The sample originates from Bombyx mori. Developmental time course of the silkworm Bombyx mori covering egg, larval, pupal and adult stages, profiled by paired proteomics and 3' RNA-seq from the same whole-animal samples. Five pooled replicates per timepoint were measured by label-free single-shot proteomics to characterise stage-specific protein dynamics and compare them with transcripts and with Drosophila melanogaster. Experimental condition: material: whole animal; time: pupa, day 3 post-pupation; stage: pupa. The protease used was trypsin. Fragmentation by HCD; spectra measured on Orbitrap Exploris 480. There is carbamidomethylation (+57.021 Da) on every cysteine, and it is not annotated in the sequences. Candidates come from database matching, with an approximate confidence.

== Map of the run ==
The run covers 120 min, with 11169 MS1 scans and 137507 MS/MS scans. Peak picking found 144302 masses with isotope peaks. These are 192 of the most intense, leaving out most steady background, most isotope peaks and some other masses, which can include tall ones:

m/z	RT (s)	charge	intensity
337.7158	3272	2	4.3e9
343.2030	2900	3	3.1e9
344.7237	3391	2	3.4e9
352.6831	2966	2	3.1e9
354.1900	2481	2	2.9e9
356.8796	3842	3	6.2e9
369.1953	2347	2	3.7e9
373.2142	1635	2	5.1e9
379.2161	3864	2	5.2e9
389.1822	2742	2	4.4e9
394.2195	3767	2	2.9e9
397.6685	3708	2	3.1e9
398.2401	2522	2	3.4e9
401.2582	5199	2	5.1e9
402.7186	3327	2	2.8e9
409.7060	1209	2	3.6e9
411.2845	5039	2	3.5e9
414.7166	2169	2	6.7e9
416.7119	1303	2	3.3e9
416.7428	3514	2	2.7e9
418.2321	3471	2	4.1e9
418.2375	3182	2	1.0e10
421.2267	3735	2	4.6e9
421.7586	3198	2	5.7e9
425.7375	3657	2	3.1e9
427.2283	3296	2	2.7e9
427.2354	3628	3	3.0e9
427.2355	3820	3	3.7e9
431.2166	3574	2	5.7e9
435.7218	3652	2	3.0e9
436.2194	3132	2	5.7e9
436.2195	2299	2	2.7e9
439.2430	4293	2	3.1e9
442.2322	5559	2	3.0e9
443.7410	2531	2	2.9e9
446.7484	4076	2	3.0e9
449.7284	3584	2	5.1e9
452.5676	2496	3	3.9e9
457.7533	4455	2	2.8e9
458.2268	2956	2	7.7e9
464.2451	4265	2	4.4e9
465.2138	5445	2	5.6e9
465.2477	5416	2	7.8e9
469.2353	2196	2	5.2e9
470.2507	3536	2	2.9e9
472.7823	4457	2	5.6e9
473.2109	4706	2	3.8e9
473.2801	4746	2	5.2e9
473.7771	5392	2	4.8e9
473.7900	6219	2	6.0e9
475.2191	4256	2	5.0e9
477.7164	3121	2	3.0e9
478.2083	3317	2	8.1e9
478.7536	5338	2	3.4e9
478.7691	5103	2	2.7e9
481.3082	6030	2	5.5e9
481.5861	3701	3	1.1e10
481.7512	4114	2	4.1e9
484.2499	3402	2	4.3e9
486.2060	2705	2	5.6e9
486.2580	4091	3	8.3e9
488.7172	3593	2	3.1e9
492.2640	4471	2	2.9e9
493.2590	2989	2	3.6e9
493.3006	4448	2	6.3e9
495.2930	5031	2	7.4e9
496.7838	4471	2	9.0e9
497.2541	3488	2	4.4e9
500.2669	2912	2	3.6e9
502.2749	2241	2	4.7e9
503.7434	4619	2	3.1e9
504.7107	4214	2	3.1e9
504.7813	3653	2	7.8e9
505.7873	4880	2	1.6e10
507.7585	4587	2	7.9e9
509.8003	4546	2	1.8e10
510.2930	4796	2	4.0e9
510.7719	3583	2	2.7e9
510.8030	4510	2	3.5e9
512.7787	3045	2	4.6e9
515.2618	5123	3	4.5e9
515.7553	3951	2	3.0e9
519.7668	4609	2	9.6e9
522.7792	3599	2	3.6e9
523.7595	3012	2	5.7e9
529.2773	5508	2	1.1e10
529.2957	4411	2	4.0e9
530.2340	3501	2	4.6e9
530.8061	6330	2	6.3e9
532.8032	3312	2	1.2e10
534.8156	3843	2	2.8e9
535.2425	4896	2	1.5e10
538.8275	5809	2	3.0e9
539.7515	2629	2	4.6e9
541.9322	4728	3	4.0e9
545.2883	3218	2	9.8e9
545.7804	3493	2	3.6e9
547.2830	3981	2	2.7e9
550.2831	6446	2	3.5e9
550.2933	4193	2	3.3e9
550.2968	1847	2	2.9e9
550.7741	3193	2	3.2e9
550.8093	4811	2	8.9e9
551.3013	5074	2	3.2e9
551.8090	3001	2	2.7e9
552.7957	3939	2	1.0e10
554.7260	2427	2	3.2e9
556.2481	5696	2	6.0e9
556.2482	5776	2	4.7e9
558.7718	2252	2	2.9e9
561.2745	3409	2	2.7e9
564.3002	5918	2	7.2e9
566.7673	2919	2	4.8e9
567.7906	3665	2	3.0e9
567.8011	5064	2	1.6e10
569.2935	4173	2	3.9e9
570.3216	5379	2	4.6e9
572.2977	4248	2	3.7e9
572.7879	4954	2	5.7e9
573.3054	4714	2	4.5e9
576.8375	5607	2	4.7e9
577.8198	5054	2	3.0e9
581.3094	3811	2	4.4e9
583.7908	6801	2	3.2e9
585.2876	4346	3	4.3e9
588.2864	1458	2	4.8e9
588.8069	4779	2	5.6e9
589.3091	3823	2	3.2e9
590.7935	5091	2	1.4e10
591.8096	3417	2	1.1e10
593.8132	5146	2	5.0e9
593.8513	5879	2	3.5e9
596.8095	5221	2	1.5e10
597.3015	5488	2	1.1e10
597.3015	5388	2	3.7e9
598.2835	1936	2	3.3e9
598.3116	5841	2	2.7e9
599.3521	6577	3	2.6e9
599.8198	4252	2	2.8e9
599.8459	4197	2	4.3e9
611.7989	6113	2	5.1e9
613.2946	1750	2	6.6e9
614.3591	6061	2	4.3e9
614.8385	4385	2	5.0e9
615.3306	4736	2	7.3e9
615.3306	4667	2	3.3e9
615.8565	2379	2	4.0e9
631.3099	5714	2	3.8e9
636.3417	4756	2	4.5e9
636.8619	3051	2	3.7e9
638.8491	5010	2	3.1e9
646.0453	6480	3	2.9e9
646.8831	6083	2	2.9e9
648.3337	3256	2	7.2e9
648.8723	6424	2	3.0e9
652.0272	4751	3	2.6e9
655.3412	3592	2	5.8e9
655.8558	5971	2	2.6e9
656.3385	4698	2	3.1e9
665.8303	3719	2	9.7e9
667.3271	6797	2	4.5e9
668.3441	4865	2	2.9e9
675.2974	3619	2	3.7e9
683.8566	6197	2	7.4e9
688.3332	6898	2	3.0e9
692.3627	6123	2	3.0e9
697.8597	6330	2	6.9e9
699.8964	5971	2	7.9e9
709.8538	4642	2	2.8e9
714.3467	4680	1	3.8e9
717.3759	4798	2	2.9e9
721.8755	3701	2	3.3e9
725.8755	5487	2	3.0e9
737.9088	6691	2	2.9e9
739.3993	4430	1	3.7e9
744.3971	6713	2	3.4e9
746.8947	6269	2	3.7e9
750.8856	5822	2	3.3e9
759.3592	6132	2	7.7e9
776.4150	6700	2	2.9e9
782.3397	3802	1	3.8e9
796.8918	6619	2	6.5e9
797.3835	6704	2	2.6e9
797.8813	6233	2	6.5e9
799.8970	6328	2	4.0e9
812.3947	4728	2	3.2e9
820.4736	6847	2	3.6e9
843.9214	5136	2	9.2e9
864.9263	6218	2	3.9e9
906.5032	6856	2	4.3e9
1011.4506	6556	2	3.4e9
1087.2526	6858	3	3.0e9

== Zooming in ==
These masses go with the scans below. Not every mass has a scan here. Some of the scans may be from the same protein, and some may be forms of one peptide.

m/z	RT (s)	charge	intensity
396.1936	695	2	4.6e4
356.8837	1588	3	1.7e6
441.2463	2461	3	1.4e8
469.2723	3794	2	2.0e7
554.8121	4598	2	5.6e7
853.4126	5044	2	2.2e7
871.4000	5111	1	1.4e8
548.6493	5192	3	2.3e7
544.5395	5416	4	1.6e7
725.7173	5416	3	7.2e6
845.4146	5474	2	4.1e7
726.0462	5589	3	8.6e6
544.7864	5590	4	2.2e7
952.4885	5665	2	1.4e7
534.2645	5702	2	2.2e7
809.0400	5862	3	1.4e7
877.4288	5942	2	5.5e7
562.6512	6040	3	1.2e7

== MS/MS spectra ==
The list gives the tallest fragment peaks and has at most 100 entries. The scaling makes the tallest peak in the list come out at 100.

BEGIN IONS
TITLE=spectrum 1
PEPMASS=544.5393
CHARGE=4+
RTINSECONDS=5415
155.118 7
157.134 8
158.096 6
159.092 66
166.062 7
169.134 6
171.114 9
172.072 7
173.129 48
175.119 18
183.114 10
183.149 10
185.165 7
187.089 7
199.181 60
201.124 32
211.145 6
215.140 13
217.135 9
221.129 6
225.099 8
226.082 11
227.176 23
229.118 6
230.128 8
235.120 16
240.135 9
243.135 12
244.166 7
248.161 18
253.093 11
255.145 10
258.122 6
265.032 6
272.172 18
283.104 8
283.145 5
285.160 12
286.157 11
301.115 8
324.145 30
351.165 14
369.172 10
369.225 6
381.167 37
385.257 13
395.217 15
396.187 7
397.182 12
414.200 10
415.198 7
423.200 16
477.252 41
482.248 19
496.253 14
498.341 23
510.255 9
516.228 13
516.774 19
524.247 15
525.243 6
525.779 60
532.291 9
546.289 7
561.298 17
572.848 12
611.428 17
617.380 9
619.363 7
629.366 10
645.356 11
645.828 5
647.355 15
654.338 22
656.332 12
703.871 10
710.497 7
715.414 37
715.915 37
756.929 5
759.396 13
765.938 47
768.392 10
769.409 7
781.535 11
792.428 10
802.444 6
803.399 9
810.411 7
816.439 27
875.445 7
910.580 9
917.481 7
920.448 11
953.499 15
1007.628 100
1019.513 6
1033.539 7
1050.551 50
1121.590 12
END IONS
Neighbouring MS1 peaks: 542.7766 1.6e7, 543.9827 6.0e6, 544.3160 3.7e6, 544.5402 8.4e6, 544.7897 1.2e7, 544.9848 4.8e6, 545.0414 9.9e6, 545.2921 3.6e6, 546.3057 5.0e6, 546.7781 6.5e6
Peak annotations: 159.092 (Imm-W) | 199.181 (a2) | 227.176 (b2) | 248.161 (y2) | 283.104 (ENG-H2O internal) | 301.115 (ENG internal) | 414.200 (LENG internal) | 415.198 (EVW internal) | 477.252 (y8^2) | 510.255 (b5-NH3) | 516.774 (y9-H2O^2) | 525.779 (y9^2) | 532.291 (y4) | 561.298 (y10^2) | 645.828 (y11-NH3^2) | 654.338 (y11^2) | 656.332 (PHGNLH internal) | 703.871 (y12^2) | 768.392 (y13^2) | 769.409 (b7) | 816.439 (y7) | 953.499 (y8) | 1050.551 (y9) | 1121.590 (y10)
Candidate: LLENGLEVWAPHGNLHFTK
P(correct): 99%
Other candidates: -
Protein: Peptidase metallopeptidase domain-containing protein (A0A8R2AHF3)

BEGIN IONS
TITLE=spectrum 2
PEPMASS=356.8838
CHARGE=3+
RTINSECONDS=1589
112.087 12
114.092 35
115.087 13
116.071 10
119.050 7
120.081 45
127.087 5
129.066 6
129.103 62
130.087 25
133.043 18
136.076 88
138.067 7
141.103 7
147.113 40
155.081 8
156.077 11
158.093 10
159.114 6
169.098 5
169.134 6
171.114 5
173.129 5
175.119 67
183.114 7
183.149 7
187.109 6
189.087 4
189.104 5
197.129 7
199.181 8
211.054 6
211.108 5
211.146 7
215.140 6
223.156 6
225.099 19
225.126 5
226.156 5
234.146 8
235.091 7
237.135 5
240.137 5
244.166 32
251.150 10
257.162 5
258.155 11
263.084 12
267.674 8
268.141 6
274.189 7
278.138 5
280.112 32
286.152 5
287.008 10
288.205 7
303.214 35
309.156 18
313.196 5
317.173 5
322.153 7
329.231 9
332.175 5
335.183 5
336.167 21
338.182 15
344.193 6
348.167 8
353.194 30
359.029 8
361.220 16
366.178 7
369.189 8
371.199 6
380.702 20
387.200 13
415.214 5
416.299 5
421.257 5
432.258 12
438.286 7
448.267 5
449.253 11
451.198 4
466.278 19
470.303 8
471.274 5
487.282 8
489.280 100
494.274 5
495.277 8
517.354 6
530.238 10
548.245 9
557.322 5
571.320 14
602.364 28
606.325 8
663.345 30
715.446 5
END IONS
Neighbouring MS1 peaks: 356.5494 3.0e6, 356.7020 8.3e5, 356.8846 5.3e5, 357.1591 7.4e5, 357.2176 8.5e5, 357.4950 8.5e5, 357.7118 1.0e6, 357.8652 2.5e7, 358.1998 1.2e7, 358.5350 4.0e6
Peak annotations: 112.087 (Imm-R-NH3) | 158.093 (y1-NH3) | 175.119 (y1) | 257.162 (y2-NH3) | 274.189 (y2) | 335.183 (b3-H2O) | 336.167 (b3-NH3) | 338.182 (SHI internal) | 344.193 (y3-NH3) | 353.194 (b3) | 361.220 (y3) | 421.257 (HIIG internal) | 432.258 (y4) | 438.286 (a4) | 448.267 (b4-H2O) | 449.253 (b4-NH3) | 466.278 (b4) | 471.274 (y5-H2O) | 489.280 (y5) | 602.364 (y6) | 715.446 (y7)
Candidate: KSHIIGASVR selected as M+1
P(correct): 99%
Other candidates: -
Protein: G protein-activated inward rectifier potassium channel 3-like (A0A8R2M3A1)

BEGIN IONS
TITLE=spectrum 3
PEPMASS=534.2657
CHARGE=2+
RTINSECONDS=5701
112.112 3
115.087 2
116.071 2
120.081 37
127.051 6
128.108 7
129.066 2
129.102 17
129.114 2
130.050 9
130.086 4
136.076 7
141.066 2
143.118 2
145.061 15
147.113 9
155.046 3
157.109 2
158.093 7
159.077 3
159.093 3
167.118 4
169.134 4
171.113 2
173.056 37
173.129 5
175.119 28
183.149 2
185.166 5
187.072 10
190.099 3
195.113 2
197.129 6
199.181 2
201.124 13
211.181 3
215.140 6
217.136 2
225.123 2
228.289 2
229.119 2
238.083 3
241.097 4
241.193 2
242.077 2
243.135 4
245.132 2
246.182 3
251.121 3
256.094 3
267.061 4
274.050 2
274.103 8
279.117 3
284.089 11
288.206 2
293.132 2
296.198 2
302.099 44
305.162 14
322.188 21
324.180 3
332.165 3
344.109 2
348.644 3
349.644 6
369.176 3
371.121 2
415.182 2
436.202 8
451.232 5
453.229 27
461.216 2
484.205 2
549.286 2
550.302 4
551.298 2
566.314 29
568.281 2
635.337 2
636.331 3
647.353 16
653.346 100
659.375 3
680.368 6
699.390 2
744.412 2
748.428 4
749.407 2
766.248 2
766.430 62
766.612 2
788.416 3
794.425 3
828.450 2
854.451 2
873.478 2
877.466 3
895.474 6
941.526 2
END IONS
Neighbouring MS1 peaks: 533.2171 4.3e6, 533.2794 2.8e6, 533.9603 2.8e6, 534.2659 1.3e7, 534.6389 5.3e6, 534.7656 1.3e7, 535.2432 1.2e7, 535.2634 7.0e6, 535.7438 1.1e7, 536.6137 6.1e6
Peak annotations: 120.081 (Imm-F) | 129.114 (Imm-R) | 145.061 (a2) | 155.046 (b2-H2O) | 157.109 (y1-H2O) | 158.093 (y1-NH3) | 159.077 (GE-CO internal) | 173.056 (b2) | 173.129 (LS-CO internal) | 175.119 (y1) | 187.072 (GE internal) | 201.124 (LS internal) | 215.140 (EL-CO internal) | 217.136 (LM-CO internal) | 225.123 (EL-H2O internal) | 243.135 (EL internal) | 245.132 (LM internal) | 251.121 (MF-CO internal) | 274.103 (a3) | 279.117 (MF internal) | 284.089 (b3-H2O) | 302.099 (b3) | 305.162 (y2-NH3) | 322.188 (y2) | 332.165 (SLM internal) | 415.182 (b4) | 436.202 (y3-NH3) | 453.229 (y3) | 484.205 (b5-H2O) | 549.286 (y4-NH3) | 566.314 (y4) | 635.337 (y5-H2O) | 653.346 (y5) | 749.407 (y6-NH3) | 766.430 (y6) | 877.466 (y7-H2O) | 895.474 (y7)
Candidate: DGELSLMFR
P(correct): 99%
Other candidates: -
Protein: G protein-activated inward rectifier potassium channel 3-like (A0A8R2M3A1)
Likely interfering peptide: DCFPVEFR, 2+, precursor 535.24. Ions: 451.232 (y3) | 550.302 (y4) | 647.353 (y5) | 794.425 (y6)

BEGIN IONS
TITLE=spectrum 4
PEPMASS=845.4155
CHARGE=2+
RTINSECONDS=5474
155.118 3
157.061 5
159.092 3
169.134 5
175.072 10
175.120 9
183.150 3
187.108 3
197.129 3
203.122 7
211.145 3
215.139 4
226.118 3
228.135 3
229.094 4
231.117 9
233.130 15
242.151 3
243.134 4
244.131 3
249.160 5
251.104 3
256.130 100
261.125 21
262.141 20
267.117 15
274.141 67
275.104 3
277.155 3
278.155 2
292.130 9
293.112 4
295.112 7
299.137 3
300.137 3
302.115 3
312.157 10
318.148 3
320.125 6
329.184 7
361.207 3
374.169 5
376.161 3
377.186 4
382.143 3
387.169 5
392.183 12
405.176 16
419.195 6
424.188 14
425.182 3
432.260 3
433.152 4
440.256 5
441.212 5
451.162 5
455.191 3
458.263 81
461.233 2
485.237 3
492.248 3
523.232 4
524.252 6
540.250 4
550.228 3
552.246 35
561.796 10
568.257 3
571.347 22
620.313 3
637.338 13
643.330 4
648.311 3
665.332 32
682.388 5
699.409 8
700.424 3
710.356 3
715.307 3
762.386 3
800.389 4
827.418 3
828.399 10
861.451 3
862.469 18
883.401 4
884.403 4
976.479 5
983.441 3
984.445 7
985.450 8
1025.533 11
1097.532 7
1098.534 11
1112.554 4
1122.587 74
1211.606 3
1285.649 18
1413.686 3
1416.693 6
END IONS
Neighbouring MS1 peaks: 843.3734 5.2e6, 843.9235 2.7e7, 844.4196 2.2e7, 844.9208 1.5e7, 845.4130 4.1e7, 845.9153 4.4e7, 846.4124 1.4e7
Peak annotations: 157.061 (b2-H2O) | 169.134 (PV-CO internal) | 175.072 (b2) | 183.150 (LP-CO internal) | 187.108 (SV internal) | 197.129 (PV internal) | 203.122 (VM-CO internal) | 211.145 (LP internal) | 231.117 (VM internal) | 233.130 (YP-CO internal) | 242.151 (QL internal) | 244.131 (y2-H2O) | 256.130 (b3-H2O) | 261.125 (YP internal) | 262.141 (y2) | 267.117 (MY-CO internal) | 274.141 (b3) | 292.130 (YQ internal) | 295.112 (MY internal) | 300.137 (SVM-H2O internal) | 312.157 (PVD internal) | 318.148 (SVM internal) | 361.207 (y3) | 387.169 (b4-H2O) | 424.188 (YPY internal) | 440.256 (y4-H2O) | 455.191 (YYQ internal) | 458.263 (y4) | 552.246 (PYYQ internal) | 561.796 (y9^2) | 571.347 (y5) | 643.330 (y10^2) | 665.332 (PYYQL internal) | 699.409 (y6) | 762.386 (PYYQLP internal) | 862.469 (y7) | 1025.533 (y8) | 1122.587 (y9) | 1285.649 (y10) | 1416.693 (y11)
Candidate: SSVMYPYYQLPVDK
P(correct): 99%
Other candidates: -
Protein: Peptidase metallopeptidase domain-containing protein (A0A8R2AHF3)

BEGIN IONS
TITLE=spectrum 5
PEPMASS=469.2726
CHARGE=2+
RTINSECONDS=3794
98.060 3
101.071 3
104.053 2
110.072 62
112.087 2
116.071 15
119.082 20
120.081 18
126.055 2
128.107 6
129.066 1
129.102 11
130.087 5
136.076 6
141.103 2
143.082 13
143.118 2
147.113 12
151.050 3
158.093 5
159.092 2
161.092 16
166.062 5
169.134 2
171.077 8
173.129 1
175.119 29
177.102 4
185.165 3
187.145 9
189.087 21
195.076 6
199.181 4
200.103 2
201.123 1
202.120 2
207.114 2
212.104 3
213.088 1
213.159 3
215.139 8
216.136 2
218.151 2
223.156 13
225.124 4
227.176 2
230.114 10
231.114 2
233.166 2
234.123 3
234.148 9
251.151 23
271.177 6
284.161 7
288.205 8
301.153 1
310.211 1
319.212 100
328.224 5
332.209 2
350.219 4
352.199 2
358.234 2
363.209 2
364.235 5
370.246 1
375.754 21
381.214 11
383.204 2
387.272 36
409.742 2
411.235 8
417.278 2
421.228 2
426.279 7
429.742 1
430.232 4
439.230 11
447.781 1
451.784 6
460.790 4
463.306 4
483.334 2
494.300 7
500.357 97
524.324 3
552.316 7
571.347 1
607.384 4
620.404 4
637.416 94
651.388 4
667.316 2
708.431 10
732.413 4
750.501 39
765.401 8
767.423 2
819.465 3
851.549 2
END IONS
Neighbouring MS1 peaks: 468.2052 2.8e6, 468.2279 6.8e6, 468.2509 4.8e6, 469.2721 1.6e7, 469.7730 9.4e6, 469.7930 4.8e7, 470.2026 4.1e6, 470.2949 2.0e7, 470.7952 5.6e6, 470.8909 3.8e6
Peak annotations: 101.071 (Imm-Q) | 120.081 (Imm-F) | 129.102 (y1-H2O) | 130.087 (y1-NH3) | 147.113 (y1) | 202.120 (a2) | 212.104 (b2-H2O) | 213.088 (b2-NH3) | 216.136 (y2-H2O) | 230.114 (b2) | 234.148 (y2) | 381.214 (y3) | 409.742 (y7-H2O^2) | 494.300 (y4) | 607.384 (y5) | 708.431 (y6) | 819.465 (y7-NH3)
Candidate: TQTLLFSK
P(correct): 90%
Other candidates: -
Protein: G protein-activated inward rectifier potassium channel 3-like (A0A8R2M3A1)

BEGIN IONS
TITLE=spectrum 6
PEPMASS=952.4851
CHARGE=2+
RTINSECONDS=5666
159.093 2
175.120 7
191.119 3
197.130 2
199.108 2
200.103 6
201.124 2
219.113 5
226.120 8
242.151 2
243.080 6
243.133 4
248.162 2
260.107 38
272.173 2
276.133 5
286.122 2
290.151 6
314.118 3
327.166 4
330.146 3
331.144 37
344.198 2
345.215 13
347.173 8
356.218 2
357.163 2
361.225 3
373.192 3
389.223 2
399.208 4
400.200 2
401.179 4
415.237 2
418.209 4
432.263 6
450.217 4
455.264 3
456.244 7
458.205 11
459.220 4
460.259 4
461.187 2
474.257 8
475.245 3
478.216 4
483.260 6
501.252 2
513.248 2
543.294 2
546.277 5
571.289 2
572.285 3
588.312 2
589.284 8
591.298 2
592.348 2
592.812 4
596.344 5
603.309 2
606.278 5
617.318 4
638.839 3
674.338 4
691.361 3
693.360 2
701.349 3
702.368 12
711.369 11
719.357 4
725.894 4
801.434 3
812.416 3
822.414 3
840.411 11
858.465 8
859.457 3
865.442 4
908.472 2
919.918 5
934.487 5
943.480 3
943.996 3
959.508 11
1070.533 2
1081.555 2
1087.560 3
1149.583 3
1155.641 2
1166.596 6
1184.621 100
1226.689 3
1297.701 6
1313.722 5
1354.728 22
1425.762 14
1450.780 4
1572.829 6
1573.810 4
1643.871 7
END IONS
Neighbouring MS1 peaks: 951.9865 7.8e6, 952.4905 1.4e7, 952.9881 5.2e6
Peak annotations: 191.119 (AF-CO internal) | 199.108 (PT internal) | 200.103 (QA internal) | 219.113 (AF internal) | 226.120 (PQ internal) | 242.151 (AGL internal) | 243.080 (b2-NH3) | 248.162 (y2) | 260.107 (b2) | 276.133 (FAG internal) | 290.151 (AFA internal) | 314.118 (b3-NH3) | 327.166 (PQT internal) | 331.144 (b3) | 345.215 (y3) | 347.173 (QAF internal) | 389.223 (FAGL internal) | 418.209 (QAFA internal) | 450.217 (a4) | 456.244 (y4-H2O) | 461.187 (b4-NH3) | 474.257 (y4) | 478.216 (b4) | 483.260 (PQTGV internal) | 589.284 (y5) | 592.812 (y11^2) | 596.344 (PQTGVL internal) | 606.278 (b6) | 691.361 (a7) | 701.349 (b7-H2O) | 702.368 (y6) | 719.357 (b7) | 801.434 (y7) | 858.465 (y8) | 943.480 (precursor-NH3^2) | 959.508 (y9) | 1070.533 (y10-NH3) | 1087.560 (y10) | 1184.621 (y11) | 1297.701 (y12) | 1354.728 (y13) | 1425.762 (y14) | 1572.829 (y15) | 1643.871 (y16)
Candidate: MQAFAGLPQTGVLDEPTK selected as M+1
P(correct): 99%
Other candidates: -
Protein: Peptidase metallopeptidase domain-containing protein (A0A8R2AHF3)

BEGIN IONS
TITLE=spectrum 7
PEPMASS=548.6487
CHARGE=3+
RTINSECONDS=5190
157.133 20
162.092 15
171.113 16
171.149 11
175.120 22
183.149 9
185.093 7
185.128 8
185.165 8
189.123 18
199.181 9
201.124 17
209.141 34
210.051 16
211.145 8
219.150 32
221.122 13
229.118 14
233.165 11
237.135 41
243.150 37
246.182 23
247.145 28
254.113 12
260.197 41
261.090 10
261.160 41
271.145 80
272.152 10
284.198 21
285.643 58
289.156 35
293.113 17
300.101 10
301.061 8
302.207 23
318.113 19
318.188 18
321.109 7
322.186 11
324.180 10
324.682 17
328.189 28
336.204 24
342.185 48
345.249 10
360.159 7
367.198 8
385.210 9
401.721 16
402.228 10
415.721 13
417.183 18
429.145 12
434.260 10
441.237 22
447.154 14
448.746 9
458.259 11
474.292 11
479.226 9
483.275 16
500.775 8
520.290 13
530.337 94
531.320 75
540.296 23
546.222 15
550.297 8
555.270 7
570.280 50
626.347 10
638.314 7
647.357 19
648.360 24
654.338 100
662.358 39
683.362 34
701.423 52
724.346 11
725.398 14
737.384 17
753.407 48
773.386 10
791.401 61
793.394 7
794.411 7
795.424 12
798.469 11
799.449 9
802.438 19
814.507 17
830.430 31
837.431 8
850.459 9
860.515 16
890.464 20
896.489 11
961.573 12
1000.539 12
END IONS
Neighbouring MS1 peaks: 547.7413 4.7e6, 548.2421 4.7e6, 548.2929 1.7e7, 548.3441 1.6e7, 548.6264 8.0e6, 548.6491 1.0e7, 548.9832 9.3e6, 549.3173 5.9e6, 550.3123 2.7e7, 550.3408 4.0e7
Peak annotations: 221.122 (b3^2) | 260.197 (y2) | 284.198 (IGL internal) | 285.643 (b4^2) | 342.185 (b5^2) | 385.210 (LPSS internal) | 415.721 (b6^2) | 434.260 (y4) | 441.237 (b3) | 500.775 (b8^2) | 531.320 (y5) | 570.280 (b4) | 683.362 (b5) | 701.423 (y7) | 802.438 (a6) | 814.507 (y8) | 830.430 (b6) | 961.573 (y9) | 1000.539 (b8)
Candidate: RFHELFIGLPSSIK
P(correct): 99%
Other candidates: -
Protein: Peptidase metallopeptidase domain-containing protein (A0A8R2AHF3)

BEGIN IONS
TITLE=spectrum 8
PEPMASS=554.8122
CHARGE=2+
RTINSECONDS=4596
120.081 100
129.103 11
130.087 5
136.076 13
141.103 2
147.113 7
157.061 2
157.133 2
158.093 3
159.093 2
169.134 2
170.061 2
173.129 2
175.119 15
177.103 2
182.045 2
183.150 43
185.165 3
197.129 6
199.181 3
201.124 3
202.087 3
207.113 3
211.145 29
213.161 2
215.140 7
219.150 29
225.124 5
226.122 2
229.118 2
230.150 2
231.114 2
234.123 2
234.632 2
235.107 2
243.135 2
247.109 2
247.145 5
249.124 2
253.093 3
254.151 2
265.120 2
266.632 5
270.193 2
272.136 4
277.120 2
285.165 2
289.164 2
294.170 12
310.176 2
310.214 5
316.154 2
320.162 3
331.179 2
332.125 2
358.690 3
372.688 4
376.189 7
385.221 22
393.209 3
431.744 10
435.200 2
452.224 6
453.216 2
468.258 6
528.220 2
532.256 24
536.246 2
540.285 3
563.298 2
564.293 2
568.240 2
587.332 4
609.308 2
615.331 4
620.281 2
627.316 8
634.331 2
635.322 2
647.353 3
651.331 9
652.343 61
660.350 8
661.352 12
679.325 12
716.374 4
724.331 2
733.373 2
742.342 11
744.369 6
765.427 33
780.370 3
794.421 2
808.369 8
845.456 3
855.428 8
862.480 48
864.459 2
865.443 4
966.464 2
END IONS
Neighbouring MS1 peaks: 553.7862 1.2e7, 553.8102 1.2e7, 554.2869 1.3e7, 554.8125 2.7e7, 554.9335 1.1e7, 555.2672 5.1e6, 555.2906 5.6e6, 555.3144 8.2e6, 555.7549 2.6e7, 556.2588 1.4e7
Peak annotations: 120.081 (Imm-F) | 136.076 (Imm-Y) | 158.093 (y1-NH3) | 169.134 (VP-CO internal) | 173.129 (VT-CO internal) | 175.119 (y1) | 183.150 (PL-CO internal) | 185.165 (LV-CO internal) | 197.129 (VP internal) | 201.124 (VT internal) | 211.145 (PL internal) | 213.161 (LV internal) | 219.150 (a2) | 247.109 (TY-H2O internal) | 247.145 (b2) | 265.120 (TY internal) | 272.136 (y2-NH3) | 289.164 (y2) | 310.214 (VPL internal) | 431.744 (y7^2) | 435.200 (y3-NH3) | 452.224 (y3) | 536.246 (y4-NH3) | 634.331 (y5-H2O) | 635.322 (y5-NH3) | 652.343 (y5) | 765.427 (y6) | 845.456 (y7-NH3) | 862.480 (y7)
Candidate: FVPLVTYNR
P(correct): 90%
Other candidates: -
Protein: G protein-activated inward rectifier potassium channel 3-like (A0A8R2M3A1)

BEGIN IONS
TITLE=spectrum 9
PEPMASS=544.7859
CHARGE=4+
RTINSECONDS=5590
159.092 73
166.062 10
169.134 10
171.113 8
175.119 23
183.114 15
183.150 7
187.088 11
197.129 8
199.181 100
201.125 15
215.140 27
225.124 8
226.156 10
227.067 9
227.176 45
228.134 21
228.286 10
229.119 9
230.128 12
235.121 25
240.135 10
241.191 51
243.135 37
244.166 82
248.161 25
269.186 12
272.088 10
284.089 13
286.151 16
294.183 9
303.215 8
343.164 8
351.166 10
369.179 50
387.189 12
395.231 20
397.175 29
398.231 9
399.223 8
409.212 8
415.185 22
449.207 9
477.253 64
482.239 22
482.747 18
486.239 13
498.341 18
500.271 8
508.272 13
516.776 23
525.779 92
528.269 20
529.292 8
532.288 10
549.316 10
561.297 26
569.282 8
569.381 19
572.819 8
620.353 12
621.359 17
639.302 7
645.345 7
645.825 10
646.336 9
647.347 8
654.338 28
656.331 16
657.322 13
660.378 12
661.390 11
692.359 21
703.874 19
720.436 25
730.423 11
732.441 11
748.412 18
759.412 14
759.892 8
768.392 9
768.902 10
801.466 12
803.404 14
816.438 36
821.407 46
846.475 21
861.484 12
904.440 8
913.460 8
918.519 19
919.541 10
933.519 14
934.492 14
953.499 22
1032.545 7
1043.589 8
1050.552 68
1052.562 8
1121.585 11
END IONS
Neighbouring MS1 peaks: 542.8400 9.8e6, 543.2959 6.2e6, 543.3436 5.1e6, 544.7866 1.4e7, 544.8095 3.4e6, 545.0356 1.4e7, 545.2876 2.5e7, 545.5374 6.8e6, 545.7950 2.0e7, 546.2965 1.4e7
Against scan 1, the neutral mass is about 0.99 Da heavier. Shared peaks include that scan's y8^2, y9, y9^2, y10, y10^2, y11^2, y12^2 and y13^2.
Peak annotations: 159.092 (Imm-W) | 199.181 (a2) | 227.176 (b2) | 248.161 (y2) | 395.231 (y3) | 399.223 (GLEV internal) | 415.185 (LEN[Deamidated]G internal) | 477.253 (y8^2) | 486.239 (EVWA internal) | 500.271 (a5) | 516.776 (y9-H2O^2) | 525.779 (y9^2) | 528.269 (b5) | 532.288 (y4) | 561.297 (y10^2) | 645.825 (y11-NH3^2) | 654.338 (y11^2) | 656.331 (PHGNLH internal) | 703.874 (y12^2) | 759.412 (y6) | 768.392 (y13^2) | 816.438 (y7) | 953.499 (y8) | 1032.545 (y9-H2O) | 1050.552 (y9) | 1121.585 (y10)
Candidate: LLEN[Deamidated]GLEVWAPHGNLHFTK
P(correct): 90%
Other candidates: -
Protein: Peptidase metallopeptidase domain-containing protein (A0A8R2AHF3)

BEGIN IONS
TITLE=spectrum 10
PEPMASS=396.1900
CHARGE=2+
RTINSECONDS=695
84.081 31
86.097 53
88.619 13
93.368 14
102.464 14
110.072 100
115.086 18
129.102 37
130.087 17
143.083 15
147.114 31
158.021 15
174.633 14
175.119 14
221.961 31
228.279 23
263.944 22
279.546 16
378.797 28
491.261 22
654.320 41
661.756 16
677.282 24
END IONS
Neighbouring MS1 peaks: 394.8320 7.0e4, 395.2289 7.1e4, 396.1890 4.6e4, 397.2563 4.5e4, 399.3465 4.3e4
Peak annotations: -
Candidate: no confident match

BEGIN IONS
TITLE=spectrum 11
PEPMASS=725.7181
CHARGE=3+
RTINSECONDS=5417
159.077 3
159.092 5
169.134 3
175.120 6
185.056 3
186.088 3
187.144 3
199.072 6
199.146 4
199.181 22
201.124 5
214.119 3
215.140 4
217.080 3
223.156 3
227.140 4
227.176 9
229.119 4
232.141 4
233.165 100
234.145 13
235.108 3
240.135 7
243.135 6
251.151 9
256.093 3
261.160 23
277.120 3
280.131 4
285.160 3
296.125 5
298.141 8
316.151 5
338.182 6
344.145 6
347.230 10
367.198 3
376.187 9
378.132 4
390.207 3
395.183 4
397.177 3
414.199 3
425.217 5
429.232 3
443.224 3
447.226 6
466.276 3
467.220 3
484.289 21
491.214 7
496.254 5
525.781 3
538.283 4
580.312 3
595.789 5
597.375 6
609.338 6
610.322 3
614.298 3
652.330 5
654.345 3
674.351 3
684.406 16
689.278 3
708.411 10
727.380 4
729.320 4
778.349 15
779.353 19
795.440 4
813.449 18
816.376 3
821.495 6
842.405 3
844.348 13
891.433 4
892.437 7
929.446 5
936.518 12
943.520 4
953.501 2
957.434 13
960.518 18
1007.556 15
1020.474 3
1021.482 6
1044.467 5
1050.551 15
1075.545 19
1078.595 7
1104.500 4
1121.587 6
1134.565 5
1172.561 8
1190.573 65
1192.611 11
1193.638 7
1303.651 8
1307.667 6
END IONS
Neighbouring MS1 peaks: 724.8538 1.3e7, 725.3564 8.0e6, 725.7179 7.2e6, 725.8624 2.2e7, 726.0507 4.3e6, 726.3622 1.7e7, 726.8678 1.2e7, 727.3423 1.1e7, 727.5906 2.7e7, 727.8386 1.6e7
The same neutral mass as scan 1, at another charge and at about the same time. The peaks in common include that scan's b2, y8, y9, y9^2, y10 and y11^2.
Peak annotations: 159.092 (Imm-W) | 199.181 (a2) | 227.176 (b2) | 525.781 (y9^2) | 654.345 (y11^2) | 953.501 (y8) | 1050.551 (y9) | 1121.587 (y10) | 1307.667 (y11)
Candidate: LLENGLEVWAPHGNLHFTK
P(correct): 90%
Other candidates: -
Protein: Peptidase metallopeptidase domain-containing protein (A0A8R2AHF3)
Likely interfering peptide: FLDDFESLHLSK, 2+, precursor 725.86. Ions: 234.145 (y2) | 261.160 (b2) | 347.230 (y3) | 376.187 (b3) | 484.289 (y4) | 491.214 (b4) | 597.375 (y5) | 684.406 (y6) | 813.449 (y7) | 960.518 (y8) | 1075.545 (y9) | 1104.500 (b9) | 1190.573 (y10) | 1303.651 (y11)

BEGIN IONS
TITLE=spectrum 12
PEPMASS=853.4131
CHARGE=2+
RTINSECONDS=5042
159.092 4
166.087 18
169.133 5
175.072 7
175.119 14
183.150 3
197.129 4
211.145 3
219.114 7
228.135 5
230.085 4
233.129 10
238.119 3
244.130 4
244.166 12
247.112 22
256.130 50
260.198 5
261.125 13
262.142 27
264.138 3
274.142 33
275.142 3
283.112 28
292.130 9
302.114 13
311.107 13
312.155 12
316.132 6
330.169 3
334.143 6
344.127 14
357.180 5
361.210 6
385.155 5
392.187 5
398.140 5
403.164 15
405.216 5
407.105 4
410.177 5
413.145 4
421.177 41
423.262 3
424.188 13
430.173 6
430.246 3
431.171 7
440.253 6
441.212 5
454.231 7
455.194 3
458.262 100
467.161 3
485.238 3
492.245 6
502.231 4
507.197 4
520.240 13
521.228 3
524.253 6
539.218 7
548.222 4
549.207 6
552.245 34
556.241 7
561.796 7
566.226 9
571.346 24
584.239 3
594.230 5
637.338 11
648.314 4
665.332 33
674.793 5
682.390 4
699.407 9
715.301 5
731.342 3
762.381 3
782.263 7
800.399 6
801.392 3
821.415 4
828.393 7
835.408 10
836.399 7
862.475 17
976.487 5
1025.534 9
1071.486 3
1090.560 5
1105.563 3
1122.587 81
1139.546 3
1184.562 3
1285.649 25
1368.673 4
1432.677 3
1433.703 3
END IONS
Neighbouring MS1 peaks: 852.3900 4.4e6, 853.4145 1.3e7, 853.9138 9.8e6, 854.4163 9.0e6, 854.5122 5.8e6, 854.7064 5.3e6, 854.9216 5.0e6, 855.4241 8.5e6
Relative to scan 4, this peptide measures about 16.00 Da heavier. Recurring here: that scan's y4, y5, y6, y7, y8, y9, y9^2 and y10. Shifted by that mass: scan 4's y11 to 1432.677.
Peak annotations: 169.133 (PV-CO internal) | 175.072 (b2) | 183.150 (LP-CO internal) | 197.129 (PV internal) | 211.145 (LP internal) | 233.129 (YP-CO internal) | 244.130 (y2-H2O) | 247.112 (VM[Oxidation] internal) | 256.130 (b3-H2O) | 261.125 (YP internal) | 262.142 (y2) | 274.142 (b3) | 283.112 (M[Oxidation]Y-CO internal) | 292.130 (YQ internal) | 311.107 (M[Oxidation]Y internal) | 312.155 (PVD internal) | 316.132 (SVM[Oxidation]-H2O internal) | 334.143 (SVM[Oxidation] internal) | 357.180 (b4-CH4SO) | 361.210 (y3) | 403.164 (b4-H2O) | 405.216 (YQL internal) | 410.177 (VM[Oxidation]Y internal) | 421.177 (b4) | 424.188 (YPY internal) | 440.253 (y4-H2O) | 455.194 (YYQ internal) | 458.262 (y4) | 520.240 (b5-CH4SO) | 552.245 (PYYQ internal) | 561.796 (y9^2) | 566.226 (b5-H2O) | 571.346 (y5) | 584.239 (b5) | 665.332 (PYYQL internal) | 699.407 (y6) | 762.381 (PYYQLP internal) | 801.392 (y13-NH3^2) | 821.415 (precursor-CH4SO^2) | 862.475 (y7) | 1025.534 (y8) | 1071.486 (b9-CH4SO) | 1105.563 (y9-NH3) | 1122.587 (y9) | 1184.562 (b10-CH4SO) | 1285.649 (y10) | 1432.677 (y11)
Candidate: SSVM[Oxidation]YPYYQLPVDK
P(correct): 99%
Other candidates: -
Protein: Peptidase metallopeptidase domain-containing protein (A0A8R2AHF3)

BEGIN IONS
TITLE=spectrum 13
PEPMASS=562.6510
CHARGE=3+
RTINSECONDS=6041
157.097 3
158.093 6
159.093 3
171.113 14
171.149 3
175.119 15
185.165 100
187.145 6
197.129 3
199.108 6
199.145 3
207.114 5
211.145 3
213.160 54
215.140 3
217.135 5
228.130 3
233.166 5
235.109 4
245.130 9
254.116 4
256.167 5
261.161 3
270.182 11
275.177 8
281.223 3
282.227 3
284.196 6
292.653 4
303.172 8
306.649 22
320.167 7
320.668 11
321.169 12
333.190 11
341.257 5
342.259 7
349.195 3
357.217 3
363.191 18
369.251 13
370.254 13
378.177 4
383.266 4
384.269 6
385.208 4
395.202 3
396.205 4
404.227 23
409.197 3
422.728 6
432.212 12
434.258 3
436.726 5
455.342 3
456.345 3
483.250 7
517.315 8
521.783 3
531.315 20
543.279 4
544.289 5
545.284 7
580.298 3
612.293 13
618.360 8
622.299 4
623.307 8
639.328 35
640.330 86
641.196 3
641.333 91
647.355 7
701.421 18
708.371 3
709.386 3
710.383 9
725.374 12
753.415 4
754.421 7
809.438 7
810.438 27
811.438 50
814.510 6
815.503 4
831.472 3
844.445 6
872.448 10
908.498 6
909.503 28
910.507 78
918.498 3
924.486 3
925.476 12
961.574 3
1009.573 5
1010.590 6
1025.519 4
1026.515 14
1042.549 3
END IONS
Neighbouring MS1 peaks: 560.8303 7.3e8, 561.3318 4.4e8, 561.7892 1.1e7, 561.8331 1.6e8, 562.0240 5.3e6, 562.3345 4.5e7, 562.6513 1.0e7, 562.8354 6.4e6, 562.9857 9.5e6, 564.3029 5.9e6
Peak annotations: -
Candidate: no reliable match

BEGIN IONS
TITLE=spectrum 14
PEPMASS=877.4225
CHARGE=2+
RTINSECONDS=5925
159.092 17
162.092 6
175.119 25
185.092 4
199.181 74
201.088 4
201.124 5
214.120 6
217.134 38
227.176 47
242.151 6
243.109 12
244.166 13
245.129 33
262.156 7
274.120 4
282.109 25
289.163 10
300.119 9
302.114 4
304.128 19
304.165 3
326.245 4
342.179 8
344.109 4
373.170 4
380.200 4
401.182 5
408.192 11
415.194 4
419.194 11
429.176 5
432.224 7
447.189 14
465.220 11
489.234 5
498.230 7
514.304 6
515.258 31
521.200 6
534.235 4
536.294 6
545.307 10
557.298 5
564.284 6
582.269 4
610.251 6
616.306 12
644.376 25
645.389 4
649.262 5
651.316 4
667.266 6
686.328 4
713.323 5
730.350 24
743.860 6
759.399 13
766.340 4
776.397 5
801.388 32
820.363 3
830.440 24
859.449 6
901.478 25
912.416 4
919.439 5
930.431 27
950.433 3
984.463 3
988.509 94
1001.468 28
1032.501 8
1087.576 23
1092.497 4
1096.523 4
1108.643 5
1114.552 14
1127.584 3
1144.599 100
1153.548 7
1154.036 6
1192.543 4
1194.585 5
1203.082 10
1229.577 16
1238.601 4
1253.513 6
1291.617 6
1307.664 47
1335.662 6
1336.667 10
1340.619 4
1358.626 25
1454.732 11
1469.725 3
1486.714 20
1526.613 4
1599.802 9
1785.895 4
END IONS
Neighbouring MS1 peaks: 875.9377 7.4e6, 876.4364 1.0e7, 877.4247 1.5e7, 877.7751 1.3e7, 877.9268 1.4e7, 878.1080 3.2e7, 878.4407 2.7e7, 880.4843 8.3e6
Peak annotations: 175.119 (y1) | 282.109 (b3-H2O) | 300.119 (b3) | 304.165 (y2) | 408.192 (PFY internal) | 415.194 (y3-NH3) | 419.194 (a4) | 429.176 (b4-H2O) | 432.224 (y3) | 447.189 (b4) | 545.307 (y4) | 564.284 (y11-NH3^2) | 610.251 (b5) | 644.376 (y5) | 649.262 (b6-H2O) | 651.316 (PFYGVS internal) | 759.399 (y6) | 766.340 (b7) | 776.397 (y14^2) | 830.440 (y7) | 901.478 (y8) | 988.509 (y9) | 1087.576 (y10) | 1127.584 (y11-NH3) | 1144.599 (y11) | 1307.664 (y12) | 1454.732 (y13)
Candidate: DSPFYGVSAADVLQER
P(correct): 99%
Other candidates: -
Protein: G protein-activated inward rectifier potassium channel 3-like (A0A8R2M3A1)
Likely interfering peptide: LIVNQYDWLKEDLAEANTPENR, 3+, precursor 877.77. Ions: 227.176 (b2) | 289.163 (y2) | 326.245 (b3) | 515.258 (y4) | 616.306 (y5) | 730.350 (y6) | 801.388 (y7) | 930.431 (y8) | 1001.468 (y9) | 1114.552 (y10) | 1229.577 (y11) | 1358.626 (y12) | 1486.714 (y13) | 1599.802 (y14)

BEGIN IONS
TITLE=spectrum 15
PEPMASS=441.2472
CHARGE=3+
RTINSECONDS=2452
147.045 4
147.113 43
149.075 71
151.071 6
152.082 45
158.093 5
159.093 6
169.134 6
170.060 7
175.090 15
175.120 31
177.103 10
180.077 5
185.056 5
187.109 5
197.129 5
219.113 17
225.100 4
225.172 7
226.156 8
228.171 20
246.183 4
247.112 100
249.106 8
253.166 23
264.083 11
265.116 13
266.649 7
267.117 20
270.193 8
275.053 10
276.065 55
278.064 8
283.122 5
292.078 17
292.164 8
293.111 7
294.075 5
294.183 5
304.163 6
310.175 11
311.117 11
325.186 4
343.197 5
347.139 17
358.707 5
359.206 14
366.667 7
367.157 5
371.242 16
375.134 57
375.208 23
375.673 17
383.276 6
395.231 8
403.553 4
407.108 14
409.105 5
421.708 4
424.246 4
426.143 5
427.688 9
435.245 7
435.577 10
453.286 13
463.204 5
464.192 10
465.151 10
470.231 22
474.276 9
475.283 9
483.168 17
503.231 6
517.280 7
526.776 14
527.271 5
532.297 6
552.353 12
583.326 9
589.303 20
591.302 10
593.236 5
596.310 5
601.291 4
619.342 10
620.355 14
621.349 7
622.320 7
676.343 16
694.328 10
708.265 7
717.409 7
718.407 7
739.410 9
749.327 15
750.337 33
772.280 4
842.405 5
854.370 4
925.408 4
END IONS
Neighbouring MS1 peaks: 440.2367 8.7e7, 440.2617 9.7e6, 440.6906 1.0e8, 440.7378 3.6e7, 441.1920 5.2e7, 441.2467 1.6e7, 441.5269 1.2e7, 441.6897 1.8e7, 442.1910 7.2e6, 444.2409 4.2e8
Peak annotations: -
Candidate: no reliable match

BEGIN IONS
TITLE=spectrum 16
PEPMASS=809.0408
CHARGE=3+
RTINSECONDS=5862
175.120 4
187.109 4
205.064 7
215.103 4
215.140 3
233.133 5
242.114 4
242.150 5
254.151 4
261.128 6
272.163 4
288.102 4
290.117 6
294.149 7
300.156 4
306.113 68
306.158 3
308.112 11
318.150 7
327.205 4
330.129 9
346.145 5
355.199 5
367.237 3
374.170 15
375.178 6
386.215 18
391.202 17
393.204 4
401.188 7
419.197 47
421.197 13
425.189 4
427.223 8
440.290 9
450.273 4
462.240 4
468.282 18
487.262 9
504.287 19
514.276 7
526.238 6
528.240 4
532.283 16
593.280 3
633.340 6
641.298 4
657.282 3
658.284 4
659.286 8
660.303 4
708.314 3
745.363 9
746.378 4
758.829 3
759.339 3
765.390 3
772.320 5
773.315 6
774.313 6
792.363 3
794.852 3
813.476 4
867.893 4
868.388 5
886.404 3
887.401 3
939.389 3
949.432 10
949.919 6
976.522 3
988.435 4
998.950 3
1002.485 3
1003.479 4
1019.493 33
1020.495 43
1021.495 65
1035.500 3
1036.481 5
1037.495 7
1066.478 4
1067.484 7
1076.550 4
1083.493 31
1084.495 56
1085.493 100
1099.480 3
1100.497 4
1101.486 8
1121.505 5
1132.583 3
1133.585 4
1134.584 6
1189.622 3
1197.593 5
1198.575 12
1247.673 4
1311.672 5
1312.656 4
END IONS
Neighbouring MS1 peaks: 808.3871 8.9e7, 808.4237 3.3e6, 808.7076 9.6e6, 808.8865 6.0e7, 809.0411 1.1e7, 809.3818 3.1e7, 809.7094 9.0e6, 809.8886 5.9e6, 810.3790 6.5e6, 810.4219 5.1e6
Peak annotations: 175.120 (y1) | 272.163 (a3) | 300.156 (b3) | 386.215 (y4) | 745.363 (y7) | 758.829 (y15^2) | 867.893 (y17^2) | 868.388 (y17^2 iso1) | 949.432 (y18^2) | 998.950 (y19^2) | 1121.505 (y11)
Candidate: ADIQVYFASGNHGDGFPFDGPGR selected as M+1
P(correct): 65%
Other candidates: -
Protein: Peptidase metallopeptidase domain-containing protein (A0A8R2AHF3), if the peptide is right

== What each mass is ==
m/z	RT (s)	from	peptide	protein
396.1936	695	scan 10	not assigned	-
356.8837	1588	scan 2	KSHIIGASVR selected as M+1	G protein-activated inward rectifier potassium channel 3-like (A0A8R2M3A1)
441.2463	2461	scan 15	not assigned	-
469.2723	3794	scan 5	TQTLLFSK	G protein-activated inward rectifier potassium channel 3-like (A0A8R2M3A1)
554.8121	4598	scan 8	FVPLVTYNR	G protein-activated inward rectifier potassium channel 3-like (A0A8R2M3A1)
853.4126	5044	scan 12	SSVM[Oxidation]YPYYQLPVDK	Peptidase metallopeptidase domain-containing protein (A0A8R2AHF3)
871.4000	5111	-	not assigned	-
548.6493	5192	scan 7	RFHELFIGLPSSIK	Peptidase metallopeptidase domain-containing protein (A0A8R2AHF3)
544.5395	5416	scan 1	LLENGLEVWAPHGNLHFTK	Peptidase metallopeptidase domain-containing protein (A0A8R2AHF3)
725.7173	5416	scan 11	LLENGLEVWAPHGNLHFTK	Peptidase metallopeptidase domain-containing protein (A0A8R2AHF3)
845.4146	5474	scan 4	SSVMYPYYQLPVDK	Peptidase metallopeptidase domain-containing protein (A0A8R2AHF3)
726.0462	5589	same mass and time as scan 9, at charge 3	LLEN[Deamidated]GLEVWAPHGNLHFTK	Peptidase metallopeptidase domain-containing protein (A0A8R2AHF3)
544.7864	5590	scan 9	LLEN[Deamidated]GLEVWAPHGNLHFTK	Peptidase metallopeptidase domain-containing protein (A0A8R2AHF3)
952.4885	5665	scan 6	MQAFAGLPQTGVLDEPTK selected as M+1	Peptidase metallopeptidase domain-containing protein (A0A8R2AHF3)
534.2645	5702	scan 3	DGELSLMFR	G protein-activated inward rectifier potassium channel 3-like (A0A8R2M3A1)
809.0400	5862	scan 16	ADIQVYFASGNHGDGFPFDGPGR selected as M+1 (uncertain)	Peptidase metallopeptidase domain-containing protein (A0A8R2AHF3), if the peptide is right
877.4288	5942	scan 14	DSPFYGVSAADVLQER	G protein-activated inward rectifier potassium channel 3-like (A0A8R2M3A1)
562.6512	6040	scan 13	not assigned	-

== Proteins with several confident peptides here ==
- Scans 1, 4, 6, 7, 9, 11 and 12: 4 peptides of Peptidase metallopeptidase domain-containing protein (A0A8R2AHF3). These scans cover residues 64-81, 135-153, 240-253 and 343-356 of its 510 residues. Scan 16 may belong here too.
- Scans 2, 3, 5, 8 and 14: 5 peptides of G protein-activated inward rectifier potassium channel 3-like (A0A8R2M3A1). These scans cover residues 262-269, 277-285, 291-300, 348-363 and 398-406 of its 535 residues.